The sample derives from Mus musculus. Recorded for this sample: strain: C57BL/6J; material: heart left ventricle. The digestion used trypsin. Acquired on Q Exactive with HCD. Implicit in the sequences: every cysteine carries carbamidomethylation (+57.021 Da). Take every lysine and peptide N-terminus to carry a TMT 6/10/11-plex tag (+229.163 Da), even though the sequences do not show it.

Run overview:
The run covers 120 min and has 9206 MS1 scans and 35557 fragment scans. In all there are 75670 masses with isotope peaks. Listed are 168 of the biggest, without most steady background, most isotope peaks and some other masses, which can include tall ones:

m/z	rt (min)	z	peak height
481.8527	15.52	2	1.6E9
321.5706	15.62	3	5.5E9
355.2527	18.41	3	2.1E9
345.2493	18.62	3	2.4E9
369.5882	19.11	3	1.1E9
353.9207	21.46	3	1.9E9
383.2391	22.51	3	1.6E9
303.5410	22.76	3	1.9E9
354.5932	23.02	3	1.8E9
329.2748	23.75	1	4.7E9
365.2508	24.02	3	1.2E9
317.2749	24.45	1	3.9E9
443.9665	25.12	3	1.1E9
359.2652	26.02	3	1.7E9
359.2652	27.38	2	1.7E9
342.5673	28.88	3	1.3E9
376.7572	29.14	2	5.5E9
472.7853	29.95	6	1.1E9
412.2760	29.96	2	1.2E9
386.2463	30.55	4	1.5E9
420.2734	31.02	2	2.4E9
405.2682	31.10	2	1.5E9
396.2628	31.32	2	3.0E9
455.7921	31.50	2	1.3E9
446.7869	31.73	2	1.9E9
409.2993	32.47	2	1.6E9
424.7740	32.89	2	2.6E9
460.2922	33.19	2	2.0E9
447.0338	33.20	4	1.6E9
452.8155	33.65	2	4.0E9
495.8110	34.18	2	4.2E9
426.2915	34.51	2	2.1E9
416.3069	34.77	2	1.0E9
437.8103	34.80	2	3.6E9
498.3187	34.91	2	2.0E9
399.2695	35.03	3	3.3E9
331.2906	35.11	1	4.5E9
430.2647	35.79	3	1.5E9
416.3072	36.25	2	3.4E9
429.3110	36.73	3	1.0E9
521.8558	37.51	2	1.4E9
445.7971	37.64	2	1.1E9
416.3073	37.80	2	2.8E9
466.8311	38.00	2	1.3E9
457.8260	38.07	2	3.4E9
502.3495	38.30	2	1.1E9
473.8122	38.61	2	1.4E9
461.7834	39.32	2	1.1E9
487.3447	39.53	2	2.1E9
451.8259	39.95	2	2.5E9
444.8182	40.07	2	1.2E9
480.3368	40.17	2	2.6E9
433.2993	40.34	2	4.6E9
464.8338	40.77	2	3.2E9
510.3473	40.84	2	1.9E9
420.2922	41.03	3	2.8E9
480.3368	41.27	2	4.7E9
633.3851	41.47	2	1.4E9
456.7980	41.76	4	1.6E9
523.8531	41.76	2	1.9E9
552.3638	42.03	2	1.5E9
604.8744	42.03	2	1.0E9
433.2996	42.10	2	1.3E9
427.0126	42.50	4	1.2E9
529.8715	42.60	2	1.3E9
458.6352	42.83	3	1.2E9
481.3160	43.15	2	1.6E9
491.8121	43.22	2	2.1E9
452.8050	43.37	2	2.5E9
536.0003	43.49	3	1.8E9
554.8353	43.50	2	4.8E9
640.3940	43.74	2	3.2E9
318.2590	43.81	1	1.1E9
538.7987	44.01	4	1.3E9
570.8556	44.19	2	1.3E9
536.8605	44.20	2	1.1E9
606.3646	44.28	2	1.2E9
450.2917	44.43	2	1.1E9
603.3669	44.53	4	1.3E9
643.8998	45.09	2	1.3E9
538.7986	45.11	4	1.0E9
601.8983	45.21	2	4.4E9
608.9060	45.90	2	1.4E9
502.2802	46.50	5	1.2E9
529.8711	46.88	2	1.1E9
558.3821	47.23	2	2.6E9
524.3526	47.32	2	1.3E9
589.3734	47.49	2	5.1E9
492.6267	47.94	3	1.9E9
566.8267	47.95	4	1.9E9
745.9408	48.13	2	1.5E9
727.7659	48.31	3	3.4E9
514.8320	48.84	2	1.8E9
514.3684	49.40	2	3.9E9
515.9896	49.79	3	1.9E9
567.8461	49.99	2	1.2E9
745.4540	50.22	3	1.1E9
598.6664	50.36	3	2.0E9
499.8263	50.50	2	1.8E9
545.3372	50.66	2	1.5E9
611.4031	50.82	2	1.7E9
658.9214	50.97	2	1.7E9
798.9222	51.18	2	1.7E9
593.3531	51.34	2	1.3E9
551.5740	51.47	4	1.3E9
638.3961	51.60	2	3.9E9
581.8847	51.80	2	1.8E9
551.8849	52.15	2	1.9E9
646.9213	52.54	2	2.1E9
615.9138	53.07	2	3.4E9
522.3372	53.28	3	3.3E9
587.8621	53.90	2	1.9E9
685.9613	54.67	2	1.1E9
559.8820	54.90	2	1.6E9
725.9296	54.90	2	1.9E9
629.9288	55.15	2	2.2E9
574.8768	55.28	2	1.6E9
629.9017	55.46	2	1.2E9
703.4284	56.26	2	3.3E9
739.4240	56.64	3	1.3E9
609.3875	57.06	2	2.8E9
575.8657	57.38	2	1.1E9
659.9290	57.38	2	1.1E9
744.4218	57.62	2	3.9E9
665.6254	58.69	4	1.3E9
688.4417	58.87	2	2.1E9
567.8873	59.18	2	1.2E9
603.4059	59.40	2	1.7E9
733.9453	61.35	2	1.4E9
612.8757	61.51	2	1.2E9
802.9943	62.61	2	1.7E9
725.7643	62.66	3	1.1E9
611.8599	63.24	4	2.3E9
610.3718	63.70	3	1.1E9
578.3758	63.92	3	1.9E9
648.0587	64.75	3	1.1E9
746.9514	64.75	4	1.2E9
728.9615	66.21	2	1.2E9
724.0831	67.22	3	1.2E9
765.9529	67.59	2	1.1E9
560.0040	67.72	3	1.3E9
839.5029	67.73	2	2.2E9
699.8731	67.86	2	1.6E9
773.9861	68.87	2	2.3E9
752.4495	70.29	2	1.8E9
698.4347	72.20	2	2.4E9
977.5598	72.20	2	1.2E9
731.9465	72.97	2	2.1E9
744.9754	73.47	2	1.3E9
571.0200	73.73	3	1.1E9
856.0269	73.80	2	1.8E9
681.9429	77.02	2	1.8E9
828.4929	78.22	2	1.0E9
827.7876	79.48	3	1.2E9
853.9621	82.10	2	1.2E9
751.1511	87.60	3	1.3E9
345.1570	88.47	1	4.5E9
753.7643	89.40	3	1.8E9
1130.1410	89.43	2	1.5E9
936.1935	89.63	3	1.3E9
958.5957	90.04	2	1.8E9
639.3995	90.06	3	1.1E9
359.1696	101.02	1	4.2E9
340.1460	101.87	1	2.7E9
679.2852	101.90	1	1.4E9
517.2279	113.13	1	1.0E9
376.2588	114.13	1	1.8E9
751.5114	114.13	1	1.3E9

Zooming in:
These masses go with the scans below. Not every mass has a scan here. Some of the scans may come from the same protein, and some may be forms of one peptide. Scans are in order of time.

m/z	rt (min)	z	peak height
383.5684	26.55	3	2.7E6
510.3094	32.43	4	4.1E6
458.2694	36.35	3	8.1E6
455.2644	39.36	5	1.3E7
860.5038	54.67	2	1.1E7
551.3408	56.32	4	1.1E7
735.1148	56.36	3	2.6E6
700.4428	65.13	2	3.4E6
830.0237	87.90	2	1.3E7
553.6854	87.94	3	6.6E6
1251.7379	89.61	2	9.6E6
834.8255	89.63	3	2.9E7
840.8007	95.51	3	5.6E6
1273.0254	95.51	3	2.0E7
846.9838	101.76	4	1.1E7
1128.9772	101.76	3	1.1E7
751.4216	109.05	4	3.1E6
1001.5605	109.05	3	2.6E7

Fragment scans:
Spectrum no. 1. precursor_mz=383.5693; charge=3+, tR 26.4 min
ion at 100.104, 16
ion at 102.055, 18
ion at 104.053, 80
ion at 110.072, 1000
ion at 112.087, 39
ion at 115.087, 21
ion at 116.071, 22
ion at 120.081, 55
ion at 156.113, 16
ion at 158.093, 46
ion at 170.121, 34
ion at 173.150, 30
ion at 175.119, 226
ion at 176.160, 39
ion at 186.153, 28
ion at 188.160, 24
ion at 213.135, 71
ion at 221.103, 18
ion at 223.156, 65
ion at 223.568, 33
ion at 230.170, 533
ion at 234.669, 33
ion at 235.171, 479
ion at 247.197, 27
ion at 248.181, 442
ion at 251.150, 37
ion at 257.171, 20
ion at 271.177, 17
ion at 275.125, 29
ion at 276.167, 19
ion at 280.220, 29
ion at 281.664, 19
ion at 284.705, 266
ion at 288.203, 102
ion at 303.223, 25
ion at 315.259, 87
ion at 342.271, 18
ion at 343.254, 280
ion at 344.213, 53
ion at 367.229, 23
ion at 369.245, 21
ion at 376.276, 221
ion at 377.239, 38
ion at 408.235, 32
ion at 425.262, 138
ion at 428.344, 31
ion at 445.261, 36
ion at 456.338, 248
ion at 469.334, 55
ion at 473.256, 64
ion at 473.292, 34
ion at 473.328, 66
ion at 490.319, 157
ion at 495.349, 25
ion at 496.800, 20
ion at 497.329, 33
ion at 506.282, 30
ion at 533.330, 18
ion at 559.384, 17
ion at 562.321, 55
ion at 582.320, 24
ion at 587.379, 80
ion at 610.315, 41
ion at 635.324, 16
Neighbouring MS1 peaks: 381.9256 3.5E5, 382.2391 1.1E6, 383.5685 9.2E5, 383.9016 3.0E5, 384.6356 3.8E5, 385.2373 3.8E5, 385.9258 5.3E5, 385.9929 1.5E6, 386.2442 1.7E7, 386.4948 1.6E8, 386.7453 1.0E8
Peak assignments:
104.05	immonium M
110.07	immonium H
112.09	immonium R-NH3
158.09	y1-NH3
175.12	y1
213.14	y3++
223.16	internal-HI-CO
230.17	tag ion
251.15	internal-HI
271.18	y2-NH3
275.13	internal-HH
281.66	y4++
288.20	y2
315.26	a1
343.25	b1
408.24	y3-NH3
425.26	y3
428.34	a2
456.34	b2
559.38	a3
562.32	y4
587.38	b3
Sequence: LLMHHIR
Conf.: confident

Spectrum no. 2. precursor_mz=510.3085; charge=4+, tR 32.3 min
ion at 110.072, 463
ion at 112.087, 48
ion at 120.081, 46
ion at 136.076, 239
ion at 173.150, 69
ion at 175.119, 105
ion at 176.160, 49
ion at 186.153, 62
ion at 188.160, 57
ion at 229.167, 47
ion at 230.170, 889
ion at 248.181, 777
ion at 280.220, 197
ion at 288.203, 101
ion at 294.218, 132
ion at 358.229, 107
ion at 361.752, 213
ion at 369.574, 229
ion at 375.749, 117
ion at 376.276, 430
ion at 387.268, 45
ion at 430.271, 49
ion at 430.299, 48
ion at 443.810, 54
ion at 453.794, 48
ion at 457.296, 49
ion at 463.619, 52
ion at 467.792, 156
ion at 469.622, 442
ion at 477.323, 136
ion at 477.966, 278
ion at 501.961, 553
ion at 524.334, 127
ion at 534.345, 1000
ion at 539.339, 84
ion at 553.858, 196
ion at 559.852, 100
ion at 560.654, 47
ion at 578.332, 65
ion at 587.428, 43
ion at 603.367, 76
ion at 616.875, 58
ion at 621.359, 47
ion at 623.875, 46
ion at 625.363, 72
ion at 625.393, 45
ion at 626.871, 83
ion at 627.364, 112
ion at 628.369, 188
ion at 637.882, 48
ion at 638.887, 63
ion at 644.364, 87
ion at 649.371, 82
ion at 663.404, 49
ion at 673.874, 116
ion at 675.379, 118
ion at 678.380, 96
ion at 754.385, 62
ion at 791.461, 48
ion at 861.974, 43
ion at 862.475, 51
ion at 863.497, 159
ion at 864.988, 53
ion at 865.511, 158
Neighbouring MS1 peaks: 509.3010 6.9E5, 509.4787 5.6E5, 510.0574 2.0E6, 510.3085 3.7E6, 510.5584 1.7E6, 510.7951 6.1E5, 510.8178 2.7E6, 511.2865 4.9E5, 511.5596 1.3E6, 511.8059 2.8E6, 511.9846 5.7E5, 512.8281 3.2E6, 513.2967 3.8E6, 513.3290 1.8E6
Peak assignments:
112.09	immonium R-NH3
136.08	immonium Y
230.17	tag ion
294.22	b1++
375.75	b2++
376.28	y1
463.62	b8+++
467.79	b4++
477.32	y2
501.96	b9+++
524.33	b5++
534.35	y3
559.85	b6++
587.43	b1
616.88	b7++
644.36	y10++
649.37	y4
Sequence: KYPSLANRN[+0.9840]GTK as its M+1 isotope
Conf.: fairly confident

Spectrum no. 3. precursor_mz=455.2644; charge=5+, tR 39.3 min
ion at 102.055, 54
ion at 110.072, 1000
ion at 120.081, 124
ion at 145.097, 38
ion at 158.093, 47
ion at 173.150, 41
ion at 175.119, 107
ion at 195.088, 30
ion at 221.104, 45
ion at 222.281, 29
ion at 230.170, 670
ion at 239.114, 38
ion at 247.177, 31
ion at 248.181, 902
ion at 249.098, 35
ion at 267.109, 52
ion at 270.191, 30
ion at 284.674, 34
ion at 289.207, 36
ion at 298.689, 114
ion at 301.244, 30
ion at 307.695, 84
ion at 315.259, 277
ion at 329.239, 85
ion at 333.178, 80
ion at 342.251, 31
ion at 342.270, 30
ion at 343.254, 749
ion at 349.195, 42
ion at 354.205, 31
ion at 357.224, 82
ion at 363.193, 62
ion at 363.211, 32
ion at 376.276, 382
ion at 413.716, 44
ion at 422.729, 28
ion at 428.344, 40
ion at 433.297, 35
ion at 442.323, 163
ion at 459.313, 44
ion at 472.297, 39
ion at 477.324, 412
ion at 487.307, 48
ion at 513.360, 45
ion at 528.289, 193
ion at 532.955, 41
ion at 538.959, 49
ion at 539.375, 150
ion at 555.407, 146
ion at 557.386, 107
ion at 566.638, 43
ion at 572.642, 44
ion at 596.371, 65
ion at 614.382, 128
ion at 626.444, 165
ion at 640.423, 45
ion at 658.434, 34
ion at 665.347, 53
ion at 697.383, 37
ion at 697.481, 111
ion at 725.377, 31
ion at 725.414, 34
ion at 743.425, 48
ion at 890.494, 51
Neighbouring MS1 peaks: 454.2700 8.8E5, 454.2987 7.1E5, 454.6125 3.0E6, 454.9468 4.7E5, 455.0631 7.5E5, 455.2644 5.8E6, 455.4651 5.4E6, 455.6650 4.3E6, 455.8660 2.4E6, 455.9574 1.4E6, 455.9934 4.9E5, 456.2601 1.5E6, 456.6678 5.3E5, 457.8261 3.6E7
Peak assignments: -
Sequence: unassigned

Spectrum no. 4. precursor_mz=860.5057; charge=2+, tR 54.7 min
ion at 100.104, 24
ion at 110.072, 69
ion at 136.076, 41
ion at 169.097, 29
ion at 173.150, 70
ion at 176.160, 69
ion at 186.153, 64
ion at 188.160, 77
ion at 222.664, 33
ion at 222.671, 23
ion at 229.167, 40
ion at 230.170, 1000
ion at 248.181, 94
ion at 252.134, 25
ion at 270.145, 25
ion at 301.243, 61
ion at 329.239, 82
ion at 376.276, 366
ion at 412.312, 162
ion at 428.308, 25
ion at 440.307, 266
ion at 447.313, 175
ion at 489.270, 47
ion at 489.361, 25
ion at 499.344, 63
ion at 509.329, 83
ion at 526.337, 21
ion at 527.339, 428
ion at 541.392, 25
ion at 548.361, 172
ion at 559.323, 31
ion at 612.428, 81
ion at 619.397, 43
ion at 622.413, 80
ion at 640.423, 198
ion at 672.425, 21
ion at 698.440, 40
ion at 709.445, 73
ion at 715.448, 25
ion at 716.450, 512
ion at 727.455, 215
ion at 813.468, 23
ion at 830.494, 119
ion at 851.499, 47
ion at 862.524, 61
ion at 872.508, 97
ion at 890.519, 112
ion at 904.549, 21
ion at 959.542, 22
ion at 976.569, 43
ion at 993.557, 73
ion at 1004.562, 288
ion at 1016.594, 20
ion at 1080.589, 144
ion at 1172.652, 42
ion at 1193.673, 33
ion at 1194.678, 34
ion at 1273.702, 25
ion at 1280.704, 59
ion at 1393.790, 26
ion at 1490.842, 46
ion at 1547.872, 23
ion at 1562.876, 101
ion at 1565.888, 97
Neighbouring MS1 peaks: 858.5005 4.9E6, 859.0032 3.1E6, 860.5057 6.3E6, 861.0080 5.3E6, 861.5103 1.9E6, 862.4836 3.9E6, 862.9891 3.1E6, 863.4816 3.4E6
Peak assignments:
136.08	immonium Y
169.10	internal-PA
230.17	tag ion
252.13	internal-PAT-H2O
270.15	internal-PAT
376.28	y1
412.31	a2
440.31	b2
447.31	y2
499.34	a3
509.33	b3-H2O
527.34	b3
548.36	y3
612.43	a4
619.40	y4
622.41	b4-H2O
640.42	b4
698.44	y5-H2O
709.45	b5-H2O
716.45	y5
727.46	b5
813.47	y6-NH3
830.49	y6
851.50	p-H2O++
862.52	a6
872.51	b6-H2O
890.52	b6
976.57	a7
993.56	y7
1004.56	b7
1080.59	y8
1172.65	b9
1193.67	y9
1194.68	y9 isotope
1273.70	b10
1280.70	y10
1393.79	y11
Sequence: PLSISYNPATAK
Conf.: confident

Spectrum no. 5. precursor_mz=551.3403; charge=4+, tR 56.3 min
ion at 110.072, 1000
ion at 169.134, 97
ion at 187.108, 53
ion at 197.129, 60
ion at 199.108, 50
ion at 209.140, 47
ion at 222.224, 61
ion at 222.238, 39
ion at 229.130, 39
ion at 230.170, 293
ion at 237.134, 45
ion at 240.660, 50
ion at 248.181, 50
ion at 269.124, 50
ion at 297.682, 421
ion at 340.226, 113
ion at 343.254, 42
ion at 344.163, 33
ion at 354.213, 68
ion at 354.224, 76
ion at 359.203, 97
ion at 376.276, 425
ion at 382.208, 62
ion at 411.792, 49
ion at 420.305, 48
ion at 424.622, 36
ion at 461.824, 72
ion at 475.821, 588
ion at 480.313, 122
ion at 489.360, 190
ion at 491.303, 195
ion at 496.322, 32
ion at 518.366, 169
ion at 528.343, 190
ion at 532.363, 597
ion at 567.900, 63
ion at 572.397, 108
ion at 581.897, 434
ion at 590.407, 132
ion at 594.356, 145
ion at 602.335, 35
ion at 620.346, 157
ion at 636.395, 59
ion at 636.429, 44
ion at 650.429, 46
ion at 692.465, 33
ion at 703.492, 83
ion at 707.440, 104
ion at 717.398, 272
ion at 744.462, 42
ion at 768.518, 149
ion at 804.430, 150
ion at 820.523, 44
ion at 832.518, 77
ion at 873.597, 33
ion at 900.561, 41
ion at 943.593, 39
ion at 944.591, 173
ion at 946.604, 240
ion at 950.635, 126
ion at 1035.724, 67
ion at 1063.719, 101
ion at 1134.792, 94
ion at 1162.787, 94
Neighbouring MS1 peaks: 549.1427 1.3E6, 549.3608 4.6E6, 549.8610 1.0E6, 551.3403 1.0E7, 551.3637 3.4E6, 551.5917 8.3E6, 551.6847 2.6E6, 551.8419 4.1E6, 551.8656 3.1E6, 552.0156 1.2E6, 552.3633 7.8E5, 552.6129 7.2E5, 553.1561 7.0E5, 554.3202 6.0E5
Peak assignments:
110.07	immonium H
187.11	internal-VS
209.14	internal-VH-CO
230.17	tag ion
237.13	internal-VH
359.20	y4++
376.28	y1
411.79	b5++
475.82	b6++
491.30	y2
528.34	b12+++
532.36	b7++
581.90	b8++
602.34	y3-H2O
620.35	y3
650.43	b9++
692.47	b4-NH3
717.40	y4
804.43	y5
950.64	b6
1035.72	a7
1063.72	b7
1134.79	a8
1162.79	b8
Sequence: RPLILQLVHVSPEDK
Conf.: confident

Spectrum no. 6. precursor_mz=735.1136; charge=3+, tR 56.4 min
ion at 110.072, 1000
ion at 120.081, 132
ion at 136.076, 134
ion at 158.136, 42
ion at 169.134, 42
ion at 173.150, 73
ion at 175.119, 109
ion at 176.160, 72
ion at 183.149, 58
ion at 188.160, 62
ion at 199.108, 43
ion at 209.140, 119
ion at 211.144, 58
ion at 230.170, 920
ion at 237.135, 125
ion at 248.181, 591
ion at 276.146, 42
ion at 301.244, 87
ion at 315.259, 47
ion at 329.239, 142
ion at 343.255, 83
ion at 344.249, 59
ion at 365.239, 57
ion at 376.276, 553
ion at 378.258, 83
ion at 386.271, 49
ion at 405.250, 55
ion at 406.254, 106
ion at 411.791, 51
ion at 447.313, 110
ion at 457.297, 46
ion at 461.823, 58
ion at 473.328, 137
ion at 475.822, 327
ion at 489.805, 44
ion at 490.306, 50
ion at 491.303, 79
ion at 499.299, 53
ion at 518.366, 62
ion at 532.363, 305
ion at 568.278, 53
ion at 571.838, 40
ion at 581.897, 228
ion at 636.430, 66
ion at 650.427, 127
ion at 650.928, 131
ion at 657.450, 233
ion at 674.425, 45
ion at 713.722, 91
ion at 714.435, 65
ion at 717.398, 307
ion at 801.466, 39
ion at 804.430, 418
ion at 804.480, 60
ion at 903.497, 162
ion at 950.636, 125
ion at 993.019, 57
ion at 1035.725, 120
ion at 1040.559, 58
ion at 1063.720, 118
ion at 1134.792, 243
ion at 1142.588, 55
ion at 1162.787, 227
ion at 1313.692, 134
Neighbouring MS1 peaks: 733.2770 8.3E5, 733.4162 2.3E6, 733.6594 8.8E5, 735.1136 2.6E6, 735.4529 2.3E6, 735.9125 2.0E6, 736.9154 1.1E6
Peak assignments:
110.07	immonium H
183.15	internal-PL-CO
209.14	internal-VH-CO
211.14	internal-PL
230.17	tag ion
237.14	internal-VH
376.28	y1
386.27	b1
411.79	b5++
475.82	b6++
491.30	y2
532.36	b7++
581.90	b8++
650.43	b9++
650.93	b9++ isotope
717.40	y4
804.43	y5
903.50	y6
950.64	b6
1035.73	a7
1040.56	y7
1063.72	b7
1134.79	a8
1162.79	b8
Sequence: RPLILQLVHVSPEDK as its M+1 isotope
Conf.: fairly confident

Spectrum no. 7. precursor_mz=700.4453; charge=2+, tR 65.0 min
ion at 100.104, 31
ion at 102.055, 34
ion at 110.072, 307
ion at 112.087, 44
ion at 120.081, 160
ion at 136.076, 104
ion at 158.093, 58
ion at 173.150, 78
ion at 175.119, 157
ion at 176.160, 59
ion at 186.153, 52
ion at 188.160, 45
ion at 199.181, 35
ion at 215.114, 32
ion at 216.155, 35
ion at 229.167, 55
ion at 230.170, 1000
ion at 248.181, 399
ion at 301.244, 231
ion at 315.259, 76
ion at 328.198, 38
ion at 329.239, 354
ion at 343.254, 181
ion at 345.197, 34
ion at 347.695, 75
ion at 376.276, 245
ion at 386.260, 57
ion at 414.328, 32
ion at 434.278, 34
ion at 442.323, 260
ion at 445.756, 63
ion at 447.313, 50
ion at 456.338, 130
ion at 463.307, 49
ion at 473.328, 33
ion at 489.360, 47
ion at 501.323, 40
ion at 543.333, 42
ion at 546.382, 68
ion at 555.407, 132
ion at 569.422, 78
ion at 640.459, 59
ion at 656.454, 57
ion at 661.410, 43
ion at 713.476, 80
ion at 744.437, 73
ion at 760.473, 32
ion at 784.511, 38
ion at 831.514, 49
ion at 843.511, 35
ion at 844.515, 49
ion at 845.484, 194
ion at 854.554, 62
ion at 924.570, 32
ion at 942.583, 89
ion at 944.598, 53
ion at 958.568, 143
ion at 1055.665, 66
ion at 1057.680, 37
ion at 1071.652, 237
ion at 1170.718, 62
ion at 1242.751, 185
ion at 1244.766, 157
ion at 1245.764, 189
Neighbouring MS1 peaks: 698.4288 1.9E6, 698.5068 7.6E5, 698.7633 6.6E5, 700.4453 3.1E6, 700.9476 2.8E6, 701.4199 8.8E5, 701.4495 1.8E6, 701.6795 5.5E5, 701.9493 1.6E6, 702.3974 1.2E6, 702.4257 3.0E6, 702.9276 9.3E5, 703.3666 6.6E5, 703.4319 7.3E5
Peak assignments:
112.09	immonium R-NH3
158.09	y1-NH3
175.12	y1
215.11	y2-NH3
230.17	tag ion
301.24	a1
328.20	y3-NH3
329.24	b1
414.33	a2
442.32	b2
555.41	b3
656.45	b4
713.48	b5
744.44	y8
784.51	b6
845.48	y9
924.57	b8-H2O
942.58	b8
958.57	y10
1055.67	b9
1071.65	y11
Sequence: VLITGATGLLGR
Conf.: confident

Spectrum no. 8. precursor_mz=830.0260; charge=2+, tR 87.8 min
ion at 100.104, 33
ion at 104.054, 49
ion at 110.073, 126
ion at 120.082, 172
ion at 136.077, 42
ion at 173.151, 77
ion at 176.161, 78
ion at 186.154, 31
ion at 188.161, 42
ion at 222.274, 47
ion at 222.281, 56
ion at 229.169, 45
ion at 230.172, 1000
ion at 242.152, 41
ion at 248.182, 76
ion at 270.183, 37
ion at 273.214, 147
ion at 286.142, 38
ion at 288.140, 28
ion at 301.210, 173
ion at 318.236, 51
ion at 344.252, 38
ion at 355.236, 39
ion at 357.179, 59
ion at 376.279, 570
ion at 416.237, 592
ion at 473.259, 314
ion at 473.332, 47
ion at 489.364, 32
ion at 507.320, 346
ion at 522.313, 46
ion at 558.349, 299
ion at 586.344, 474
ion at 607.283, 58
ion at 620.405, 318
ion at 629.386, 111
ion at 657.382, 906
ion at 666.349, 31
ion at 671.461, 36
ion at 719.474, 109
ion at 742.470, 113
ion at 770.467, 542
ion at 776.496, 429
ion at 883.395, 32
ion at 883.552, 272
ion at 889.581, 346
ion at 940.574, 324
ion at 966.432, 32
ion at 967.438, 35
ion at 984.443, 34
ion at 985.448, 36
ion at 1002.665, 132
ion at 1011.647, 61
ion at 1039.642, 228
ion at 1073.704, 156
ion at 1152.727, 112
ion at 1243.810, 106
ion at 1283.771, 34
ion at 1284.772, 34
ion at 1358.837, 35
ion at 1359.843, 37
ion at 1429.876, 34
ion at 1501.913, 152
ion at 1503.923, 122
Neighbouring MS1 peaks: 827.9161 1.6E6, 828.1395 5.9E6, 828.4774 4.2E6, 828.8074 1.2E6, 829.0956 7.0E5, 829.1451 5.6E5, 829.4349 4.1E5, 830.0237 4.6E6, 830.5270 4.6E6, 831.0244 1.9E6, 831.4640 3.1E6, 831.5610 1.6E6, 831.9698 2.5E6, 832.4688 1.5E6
Peak assignments:
104.05	immonium M
230.17	tag ion
242.15	internal-GLA
270.18	internal-LGV
273.21	a1
286.14	internal-DGL
301.21	b1
355.24	internal-GLAI
357.18	internal-DGLA
376.28	y1
416.24	b2
473.26	b3
507.32	y2
558.35	a4
586.34	b4
620.41	y3
629.39	a5
657.38	b5
719.47	y4
742.47	a6
770.47	b6
776.50	y5
883.55	b7
889.58	y6
940.57	b8
1002.67	y7
1011.65	a9
1039.64	b9
1073.70	y8
1152.73	b10
1243.81	y10
1283.77	b11
1284.77	b11 isotope
1358.84	y11
1359.84	y11 isotope
Sequence: ADGLAILGVLMK
Conf.: fairly confident

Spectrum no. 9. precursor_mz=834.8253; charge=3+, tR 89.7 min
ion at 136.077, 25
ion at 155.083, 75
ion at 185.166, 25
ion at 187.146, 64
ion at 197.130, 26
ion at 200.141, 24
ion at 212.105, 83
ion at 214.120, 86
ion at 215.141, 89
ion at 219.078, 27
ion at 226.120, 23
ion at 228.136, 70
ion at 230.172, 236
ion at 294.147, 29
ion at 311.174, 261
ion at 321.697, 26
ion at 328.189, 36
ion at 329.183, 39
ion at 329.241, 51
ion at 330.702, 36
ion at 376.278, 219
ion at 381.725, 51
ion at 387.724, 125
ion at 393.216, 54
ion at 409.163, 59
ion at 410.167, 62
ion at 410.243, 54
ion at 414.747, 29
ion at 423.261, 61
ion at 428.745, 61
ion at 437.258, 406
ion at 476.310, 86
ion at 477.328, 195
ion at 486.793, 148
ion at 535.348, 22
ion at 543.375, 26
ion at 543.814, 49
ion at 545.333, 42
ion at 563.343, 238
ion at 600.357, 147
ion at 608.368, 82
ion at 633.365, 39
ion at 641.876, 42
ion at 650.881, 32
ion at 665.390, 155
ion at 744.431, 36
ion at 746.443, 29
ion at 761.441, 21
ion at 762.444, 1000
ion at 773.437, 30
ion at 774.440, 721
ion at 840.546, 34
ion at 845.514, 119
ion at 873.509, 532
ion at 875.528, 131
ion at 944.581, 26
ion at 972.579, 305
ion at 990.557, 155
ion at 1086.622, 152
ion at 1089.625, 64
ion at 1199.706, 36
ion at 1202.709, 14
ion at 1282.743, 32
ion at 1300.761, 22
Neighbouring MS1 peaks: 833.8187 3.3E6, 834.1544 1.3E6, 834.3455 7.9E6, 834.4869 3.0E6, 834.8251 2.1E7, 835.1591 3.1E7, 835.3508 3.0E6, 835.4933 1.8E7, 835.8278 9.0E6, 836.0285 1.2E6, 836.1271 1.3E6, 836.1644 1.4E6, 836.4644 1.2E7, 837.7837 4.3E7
Peak assignments:
155.08	internal-PG
187.15	internal-LT-CO
197.13	internal-LT-H2O
200.14	internal-NL-CO
212.11	internal-PN
214.12	internal-NV
215.14	internal-LT
228.14	internal-NL
230.17	tag ion
311.17	internal-PNV
328.19	internal-LVD
329.18	internal-NLT
329.24	b1
376.28	y1
381.73	y5++
410.24	internal-PNVV
476.31	b2
477.33	y2
535.35	a3
545.33	b3-H2O
563.34	b3
608.37	y3
665.39	y4
744.43	y5-H2O
746.44	a5
762.44	y5
774.44	b5
845.51	a6
873.51	b6
875.53	y6
944.58	a7
972.58	b7
990.56	y7
1086.62	b8
1089.63	y8
1199.71	b9
1202.71	y9
1282.74	b10-H2O
1300.76	b10
Sequence: VFSPNVVNLTLVDLPGMTK
Conf.: fairly confident

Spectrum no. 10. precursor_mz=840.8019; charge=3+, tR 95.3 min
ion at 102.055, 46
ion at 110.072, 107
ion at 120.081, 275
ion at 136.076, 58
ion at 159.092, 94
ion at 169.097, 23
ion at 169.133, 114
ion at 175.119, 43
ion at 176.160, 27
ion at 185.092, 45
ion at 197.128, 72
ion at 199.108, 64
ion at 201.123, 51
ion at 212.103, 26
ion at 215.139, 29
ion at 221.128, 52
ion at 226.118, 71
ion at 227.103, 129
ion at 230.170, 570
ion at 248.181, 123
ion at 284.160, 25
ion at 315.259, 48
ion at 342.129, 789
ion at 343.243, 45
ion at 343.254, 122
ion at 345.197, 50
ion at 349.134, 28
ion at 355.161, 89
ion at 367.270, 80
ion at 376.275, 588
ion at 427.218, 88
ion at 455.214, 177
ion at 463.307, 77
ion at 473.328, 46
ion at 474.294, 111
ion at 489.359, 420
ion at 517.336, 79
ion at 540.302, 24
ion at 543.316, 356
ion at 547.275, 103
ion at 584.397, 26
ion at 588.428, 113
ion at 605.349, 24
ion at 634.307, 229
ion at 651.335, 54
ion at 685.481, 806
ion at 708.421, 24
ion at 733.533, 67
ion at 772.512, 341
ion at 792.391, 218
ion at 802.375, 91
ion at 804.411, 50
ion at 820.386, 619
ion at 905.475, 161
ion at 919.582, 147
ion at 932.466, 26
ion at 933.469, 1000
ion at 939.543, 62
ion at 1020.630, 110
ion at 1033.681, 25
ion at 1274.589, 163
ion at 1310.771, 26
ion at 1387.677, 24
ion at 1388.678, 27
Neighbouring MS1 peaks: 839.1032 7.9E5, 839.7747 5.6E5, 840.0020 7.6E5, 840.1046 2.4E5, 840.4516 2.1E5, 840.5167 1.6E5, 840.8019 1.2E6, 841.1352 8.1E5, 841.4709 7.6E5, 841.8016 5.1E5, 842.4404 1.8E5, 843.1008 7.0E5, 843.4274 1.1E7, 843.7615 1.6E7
Peak assignments:
102.06	immonium E
120.08	immonium F
159.09	immonium W
169.13	internal-PV-CO
185.09	internal-SP
197.13	internal-PV
199.11	internal-PE-CO
215.14	internal-LT
227.10	internal-PE
230.17	tag ion
284.16	internal-SPV
342.13	internal-PED
343.24	y4++
376.28	y1
455.21	internal-IPED
489.36	y2
547.28	b3
588.43	y3
634.31	b4
685.48	y4
772.51	y5
792.39	a5
802.38	b5-H2O
820.39	b5
905.48	a6
919.58	y6
933.47	b6
1020.63	y7
1274.59	b9
1387.68	b10
1388.68	b10 isotope
Sequence: MGESWIPEDLLTFSPVLK
Conf.: confident

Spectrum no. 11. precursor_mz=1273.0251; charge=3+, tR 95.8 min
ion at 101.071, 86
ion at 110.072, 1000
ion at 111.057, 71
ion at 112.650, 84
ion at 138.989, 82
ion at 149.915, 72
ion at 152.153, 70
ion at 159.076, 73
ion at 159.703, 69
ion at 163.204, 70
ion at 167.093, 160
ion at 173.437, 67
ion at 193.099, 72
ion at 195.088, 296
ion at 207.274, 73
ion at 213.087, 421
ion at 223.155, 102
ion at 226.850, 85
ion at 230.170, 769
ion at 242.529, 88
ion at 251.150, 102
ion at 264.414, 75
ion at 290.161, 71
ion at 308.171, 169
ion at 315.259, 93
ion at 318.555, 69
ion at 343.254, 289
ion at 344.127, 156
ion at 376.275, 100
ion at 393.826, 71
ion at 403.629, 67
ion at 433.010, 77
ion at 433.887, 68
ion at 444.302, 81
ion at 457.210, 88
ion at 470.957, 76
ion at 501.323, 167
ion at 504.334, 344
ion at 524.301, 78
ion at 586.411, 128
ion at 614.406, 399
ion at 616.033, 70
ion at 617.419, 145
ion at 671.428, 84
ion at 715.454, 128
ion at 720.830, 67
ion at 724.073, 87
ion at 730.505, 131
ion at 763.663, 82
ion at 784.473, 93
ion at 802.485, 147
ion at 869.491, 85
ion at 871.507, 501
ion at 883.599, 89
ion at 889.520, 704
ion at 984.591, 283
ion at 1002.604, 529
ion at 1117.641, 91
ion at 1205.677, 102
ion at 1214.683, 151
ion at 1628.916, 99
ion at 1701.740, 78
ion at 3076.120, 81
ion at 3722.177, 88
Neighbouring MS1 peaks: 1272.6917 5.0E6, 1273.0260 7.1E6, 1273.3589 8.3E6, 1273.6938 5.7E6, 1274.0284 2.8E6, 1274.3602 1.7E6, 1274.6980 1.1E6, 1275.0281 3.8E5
Peak assignments: -
Sequence: no reliable match

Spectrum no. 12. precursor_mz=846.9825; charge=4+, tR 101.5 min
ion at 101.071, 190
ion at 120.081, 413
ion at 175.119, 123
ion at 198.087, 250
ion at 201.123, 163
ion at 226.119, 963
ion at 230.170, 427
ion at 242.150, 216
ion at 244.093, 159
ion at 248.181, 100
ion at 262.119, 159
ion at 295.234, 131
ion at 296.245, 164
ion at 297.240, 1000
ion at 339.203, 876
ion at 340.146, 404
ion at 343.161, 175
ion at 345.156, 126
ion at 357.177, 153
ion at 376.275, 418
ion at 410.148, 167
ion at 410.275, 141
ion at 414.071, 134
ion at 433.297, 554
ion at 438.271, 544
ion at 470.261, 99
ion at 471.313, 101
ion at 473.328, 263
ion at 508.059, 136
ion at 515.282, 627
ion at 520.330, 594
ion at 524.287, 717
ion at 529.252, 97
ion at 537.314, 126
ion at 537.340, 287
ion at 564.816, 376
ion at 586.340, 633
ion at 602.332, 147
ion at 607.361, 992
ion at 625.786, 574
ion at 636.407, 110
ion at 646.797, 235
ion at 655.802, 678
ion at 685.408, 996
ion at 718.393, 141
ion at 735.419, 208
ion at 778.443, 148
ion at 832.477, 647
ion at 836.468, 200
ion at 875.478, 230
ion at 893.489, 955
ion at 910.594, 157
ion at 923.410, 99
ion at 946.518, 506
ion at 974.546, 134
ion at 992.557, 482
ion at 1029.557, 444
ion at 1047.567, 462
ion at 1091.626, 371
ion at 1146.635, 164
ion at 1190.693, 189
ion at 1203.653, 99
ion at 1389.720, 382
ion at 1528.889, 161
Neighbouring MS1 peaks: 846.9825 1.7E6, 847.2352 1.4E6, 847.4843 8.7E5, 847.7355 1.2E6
Peak assignments:
101.07	immonium Q
120.08	immonium F
201.12	internal-TV
226.12	internal-PQ
230.17	tag ion
242.15	internal-IQ
244.09	internal-QD
262.12	internal-FN
339.20	internal-QLP
343.16	internal-QDV
357.18	internal-GADI
376.28	y1
433.30	y2
438.27	internal-PQIV
470.26	internal-DIIQ
471.31	b2
520.33	y3
537.31	y9-H2O++
537.34	internal-PQIVV
586.34	b3
607.36	y4
636.41	internal-PQIVVV
685.41	b4
718.39	y5-NH3
735.42	y5
832.48	b5
836.47	y6
875.48	y7-H2O
893.49	y7
946.52	b6
974.55	y8-H2O
992.56	y8
1029.56	b7-H2O
1047.57	b7
1091.63	y9
1146.64	b8
1190.69	y10
1203.65	b9
1389.72	b11
1528.89	y13
Sequence: LQDVFNTVGADIIQLPQIVVVGTQSSGK
Conf.: confident

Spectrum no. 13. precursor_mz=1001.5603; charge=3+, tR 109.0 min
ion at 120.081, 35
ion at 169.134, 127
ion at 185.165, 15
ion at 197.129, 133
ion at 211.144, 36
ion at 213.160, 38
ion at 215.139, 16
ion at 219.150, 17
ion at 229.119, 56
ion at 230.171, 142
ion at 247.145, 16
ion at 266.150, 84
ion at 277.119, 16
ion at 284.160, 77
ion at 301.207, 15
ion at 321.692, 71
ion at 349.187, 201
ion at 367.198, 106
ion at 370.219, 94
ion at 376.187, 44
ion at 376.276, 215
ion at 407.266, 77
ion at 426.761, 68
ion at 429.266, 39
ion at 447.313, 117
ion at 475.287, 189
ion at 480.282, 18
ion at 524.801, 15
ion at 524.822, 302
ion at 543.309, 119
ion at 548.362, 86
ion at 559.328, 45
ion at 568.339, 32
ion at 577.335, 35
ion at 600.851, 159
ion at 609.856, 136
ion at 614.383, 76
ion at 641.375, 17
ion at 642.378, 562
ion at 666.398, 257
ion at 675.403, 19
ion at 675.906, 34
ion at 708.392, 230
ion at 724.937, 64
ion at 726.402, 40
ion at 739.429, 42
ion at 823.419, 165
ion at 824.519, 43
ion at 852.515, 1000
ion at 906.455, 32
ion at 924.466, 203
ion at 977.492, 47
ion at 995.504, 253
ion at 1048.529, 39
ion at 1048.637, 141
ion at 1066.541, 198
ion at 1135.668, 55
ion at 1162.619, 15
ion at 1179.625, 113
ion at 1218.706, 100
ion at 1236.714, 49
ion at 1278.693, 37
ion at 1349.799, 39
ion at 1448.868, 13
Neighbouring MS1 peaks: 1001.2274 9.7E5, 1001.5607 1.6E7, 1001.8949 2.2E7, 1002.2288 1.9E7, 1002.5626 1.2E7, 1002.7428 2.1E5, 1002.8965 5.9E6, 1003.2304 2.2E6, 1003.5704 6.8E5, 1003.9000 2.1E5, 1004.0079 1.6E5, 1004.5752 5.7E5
Peak assignments:
120.08	immonium F
169.13	internal-VP-CO
185.17	internal-LV-CO
197.13	internal-VP
211.14	internal-PL
213.16	internal-LV
215.14	internal-TL
219.15	internal-FV-CO
229.12	internal-VE
230.17	tag ion
247.15	internal-FV
266.15	internal-PVS-H2O
277.12	internal-EF
284.16	internal-PVS
301.21	b1
376.19	internal-VEF
376.28	y1
407.27	internal-VPLP
429.27	b2
447.31	y2
543.31	b3
548.36	y3
614.38	a4
642.38	b4
708.39	y4
739.43	b5
823.42	y5
824.52	a6
852.52	b6
906.46	y6-H2O
924.47	y6
977.49	y7-H2O
995.50	y7
1048.53	y8-H2O
1048.64	b8
1066.54	y8
1135.67	b9
1179.63	y9
1218.71	b10-H2O
1236.71	b10
1278.69	y10
1349.80	b11
1448.87	b12
Sequence: AQNVPLPVSTLVEFVIAATDCTAK
Conf.: confident

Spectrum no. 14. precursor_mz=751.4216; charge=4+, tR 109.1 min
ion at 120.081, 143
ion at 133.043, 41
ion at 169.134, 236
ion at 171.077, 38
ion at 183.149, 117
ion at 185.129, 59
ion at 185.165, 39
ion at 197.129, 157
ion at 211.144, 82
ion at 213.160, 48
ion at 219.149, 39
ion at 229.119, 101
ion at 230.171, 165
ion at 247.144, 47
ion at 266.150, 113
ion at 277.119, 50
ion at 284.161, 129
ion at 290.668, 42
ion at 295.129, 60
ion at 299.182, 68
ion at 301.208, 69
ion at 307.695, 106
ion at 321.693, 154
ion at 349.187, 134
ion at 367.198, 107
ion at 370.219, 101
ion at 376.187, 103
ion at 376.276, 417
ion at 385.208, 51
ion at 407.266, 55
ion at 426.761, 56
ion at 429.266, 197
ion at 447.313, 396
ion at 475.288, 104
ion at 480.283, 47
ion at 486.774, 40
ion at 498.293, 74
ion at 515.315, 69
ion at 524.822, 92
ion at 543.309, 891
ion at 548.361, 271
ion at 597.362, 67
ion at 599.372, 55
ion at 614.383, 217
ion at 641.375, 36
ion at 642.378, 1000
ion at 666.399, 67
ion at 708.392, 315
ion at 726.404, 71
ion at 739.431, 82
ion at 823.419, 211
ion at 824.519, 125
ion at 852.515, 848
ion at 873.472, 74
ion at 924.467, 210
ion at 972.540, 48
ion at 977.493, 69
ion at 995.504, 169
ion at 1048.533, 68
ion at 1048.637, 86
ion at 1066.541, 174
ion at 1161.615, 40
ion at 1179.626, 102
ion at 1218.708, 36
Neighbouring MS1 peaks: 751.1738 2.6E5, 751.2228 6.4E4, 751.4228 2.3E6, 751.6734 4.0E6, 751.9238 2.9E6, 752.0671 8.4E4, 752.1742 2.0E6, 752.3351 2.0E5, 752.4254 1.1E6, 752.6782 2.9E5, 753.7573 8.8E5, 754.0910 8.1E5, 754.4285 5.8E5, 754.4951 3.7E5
Same neutral mass as scan 13, at another charge and at about the same time. The peaks in common include scan 13's y2, y3, y4, y5, y6, y7, y8 and y9.
Peak assignments:
120.08	immonium F
133.04	immonium C(cam)
169.13	internal-VP-CO
183.15	internal-PL-CO
185.13	internal-IA
185.17	internal-LV-CO
197.13	internal-VP
211.14	internal-PL
213.16	internal-LV
219.15	internal-FV-CO
229.12	internal-VE
230.17	tag ion
247.14	internal-FV
266.15	internal-PVS-H2O
277.12	internal-EF
284.16	internal-PVS
301.21	b1
376.19	internal-VEF
376.28	y1
385.21	internal-PVST
407.27	internal-VPLP
429.27	b2
447.31	y2
498.29	internal-PVSTL
515.32	a3
543.31	b3
548.36	y3
597.36	internal-PVSTLV
614.38	a4
642.38	b4
708.39	y4
739.43	b5
823.42	y5
824.52	a6
852.52	b6
924.47	y6
977.49	y7-H2O
995.50	y7
1048.53	y8-H2O
1048.64	b8
1066.54	y8
1161.62	y9-H2O
1179.63	y9
1218.71	b10-H2O
Sequence: AQNVPLPVSTLVEFVIAATDCTAK
Conf.: confident

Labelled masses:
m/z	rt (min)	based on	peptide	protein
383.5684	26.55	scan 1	LLMHHIR	Dnm1l
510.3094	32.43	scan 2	KYPSLANRN[+0.9840]GTK as its M+1 isotope	Dnm1l
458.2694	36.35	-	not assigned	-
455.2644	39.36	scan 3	not assigned	-
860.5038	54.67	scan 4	PLSISYNPATAK	Ca1
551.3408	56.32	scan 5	RPLILQLVHVSPEDK	Dnm1l
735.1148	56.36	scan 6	RPLILQLVHVSPEDK as its M+1 isotope	Dnm1l
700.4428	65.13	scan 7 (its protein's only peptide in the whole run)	VLITGATGLLGR	Mat2b (rests on one peptide)
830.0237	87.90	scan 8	ADGLAILGVLMK	Ca1
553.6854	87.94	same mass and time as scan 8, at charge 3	ADGLAILGVLMK	Ca1
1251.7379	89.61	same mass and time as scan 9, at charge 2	VFSPNVVNLTLVDLPGMTK	Dnm1l
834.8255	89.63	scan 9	VFSPNVVNLTLVDLPGMTK	Dnm1l
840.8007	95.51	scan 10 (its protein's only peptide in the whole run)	MGESWIPEDLLTFSPVLK	Cox15 (rests on one peptide)
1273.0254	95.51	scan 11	not assigned	-
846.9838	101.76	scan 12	LQDVFNTVGADIIQLPQIVVVGTQSSGK	Dnm1l
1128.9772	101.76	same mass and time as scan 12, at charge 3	LQDVFNTVGADIIQLPQIVVVGTQSSGK	Dnm1l
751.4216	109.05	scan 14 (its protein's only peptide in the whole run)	AQNVPLPVSTLVEFVIAATDCTAK	Ahsg (rests on one peptide)
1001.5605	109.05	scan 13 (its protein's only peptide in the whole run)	AQNVPLPVSTLVEFVIAATDCTAK	Ahsg (rests on one peptide)

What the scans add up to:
- Scans 1, 2, 5, 6, 9 and 12: 5 peptides of Dynamin-1-like protein (Dnm1l, Q8K1M6). These scans cover residues 11-38, 61-75, 134-152, 272-283 and 292-298 of its 736 residues.
- Scans 4 and 8: 2 peptides of Carbonic anhydrase 1 (Ca1, P13634). These scans cover residues 47-58 and 139-150 of its 261 residues.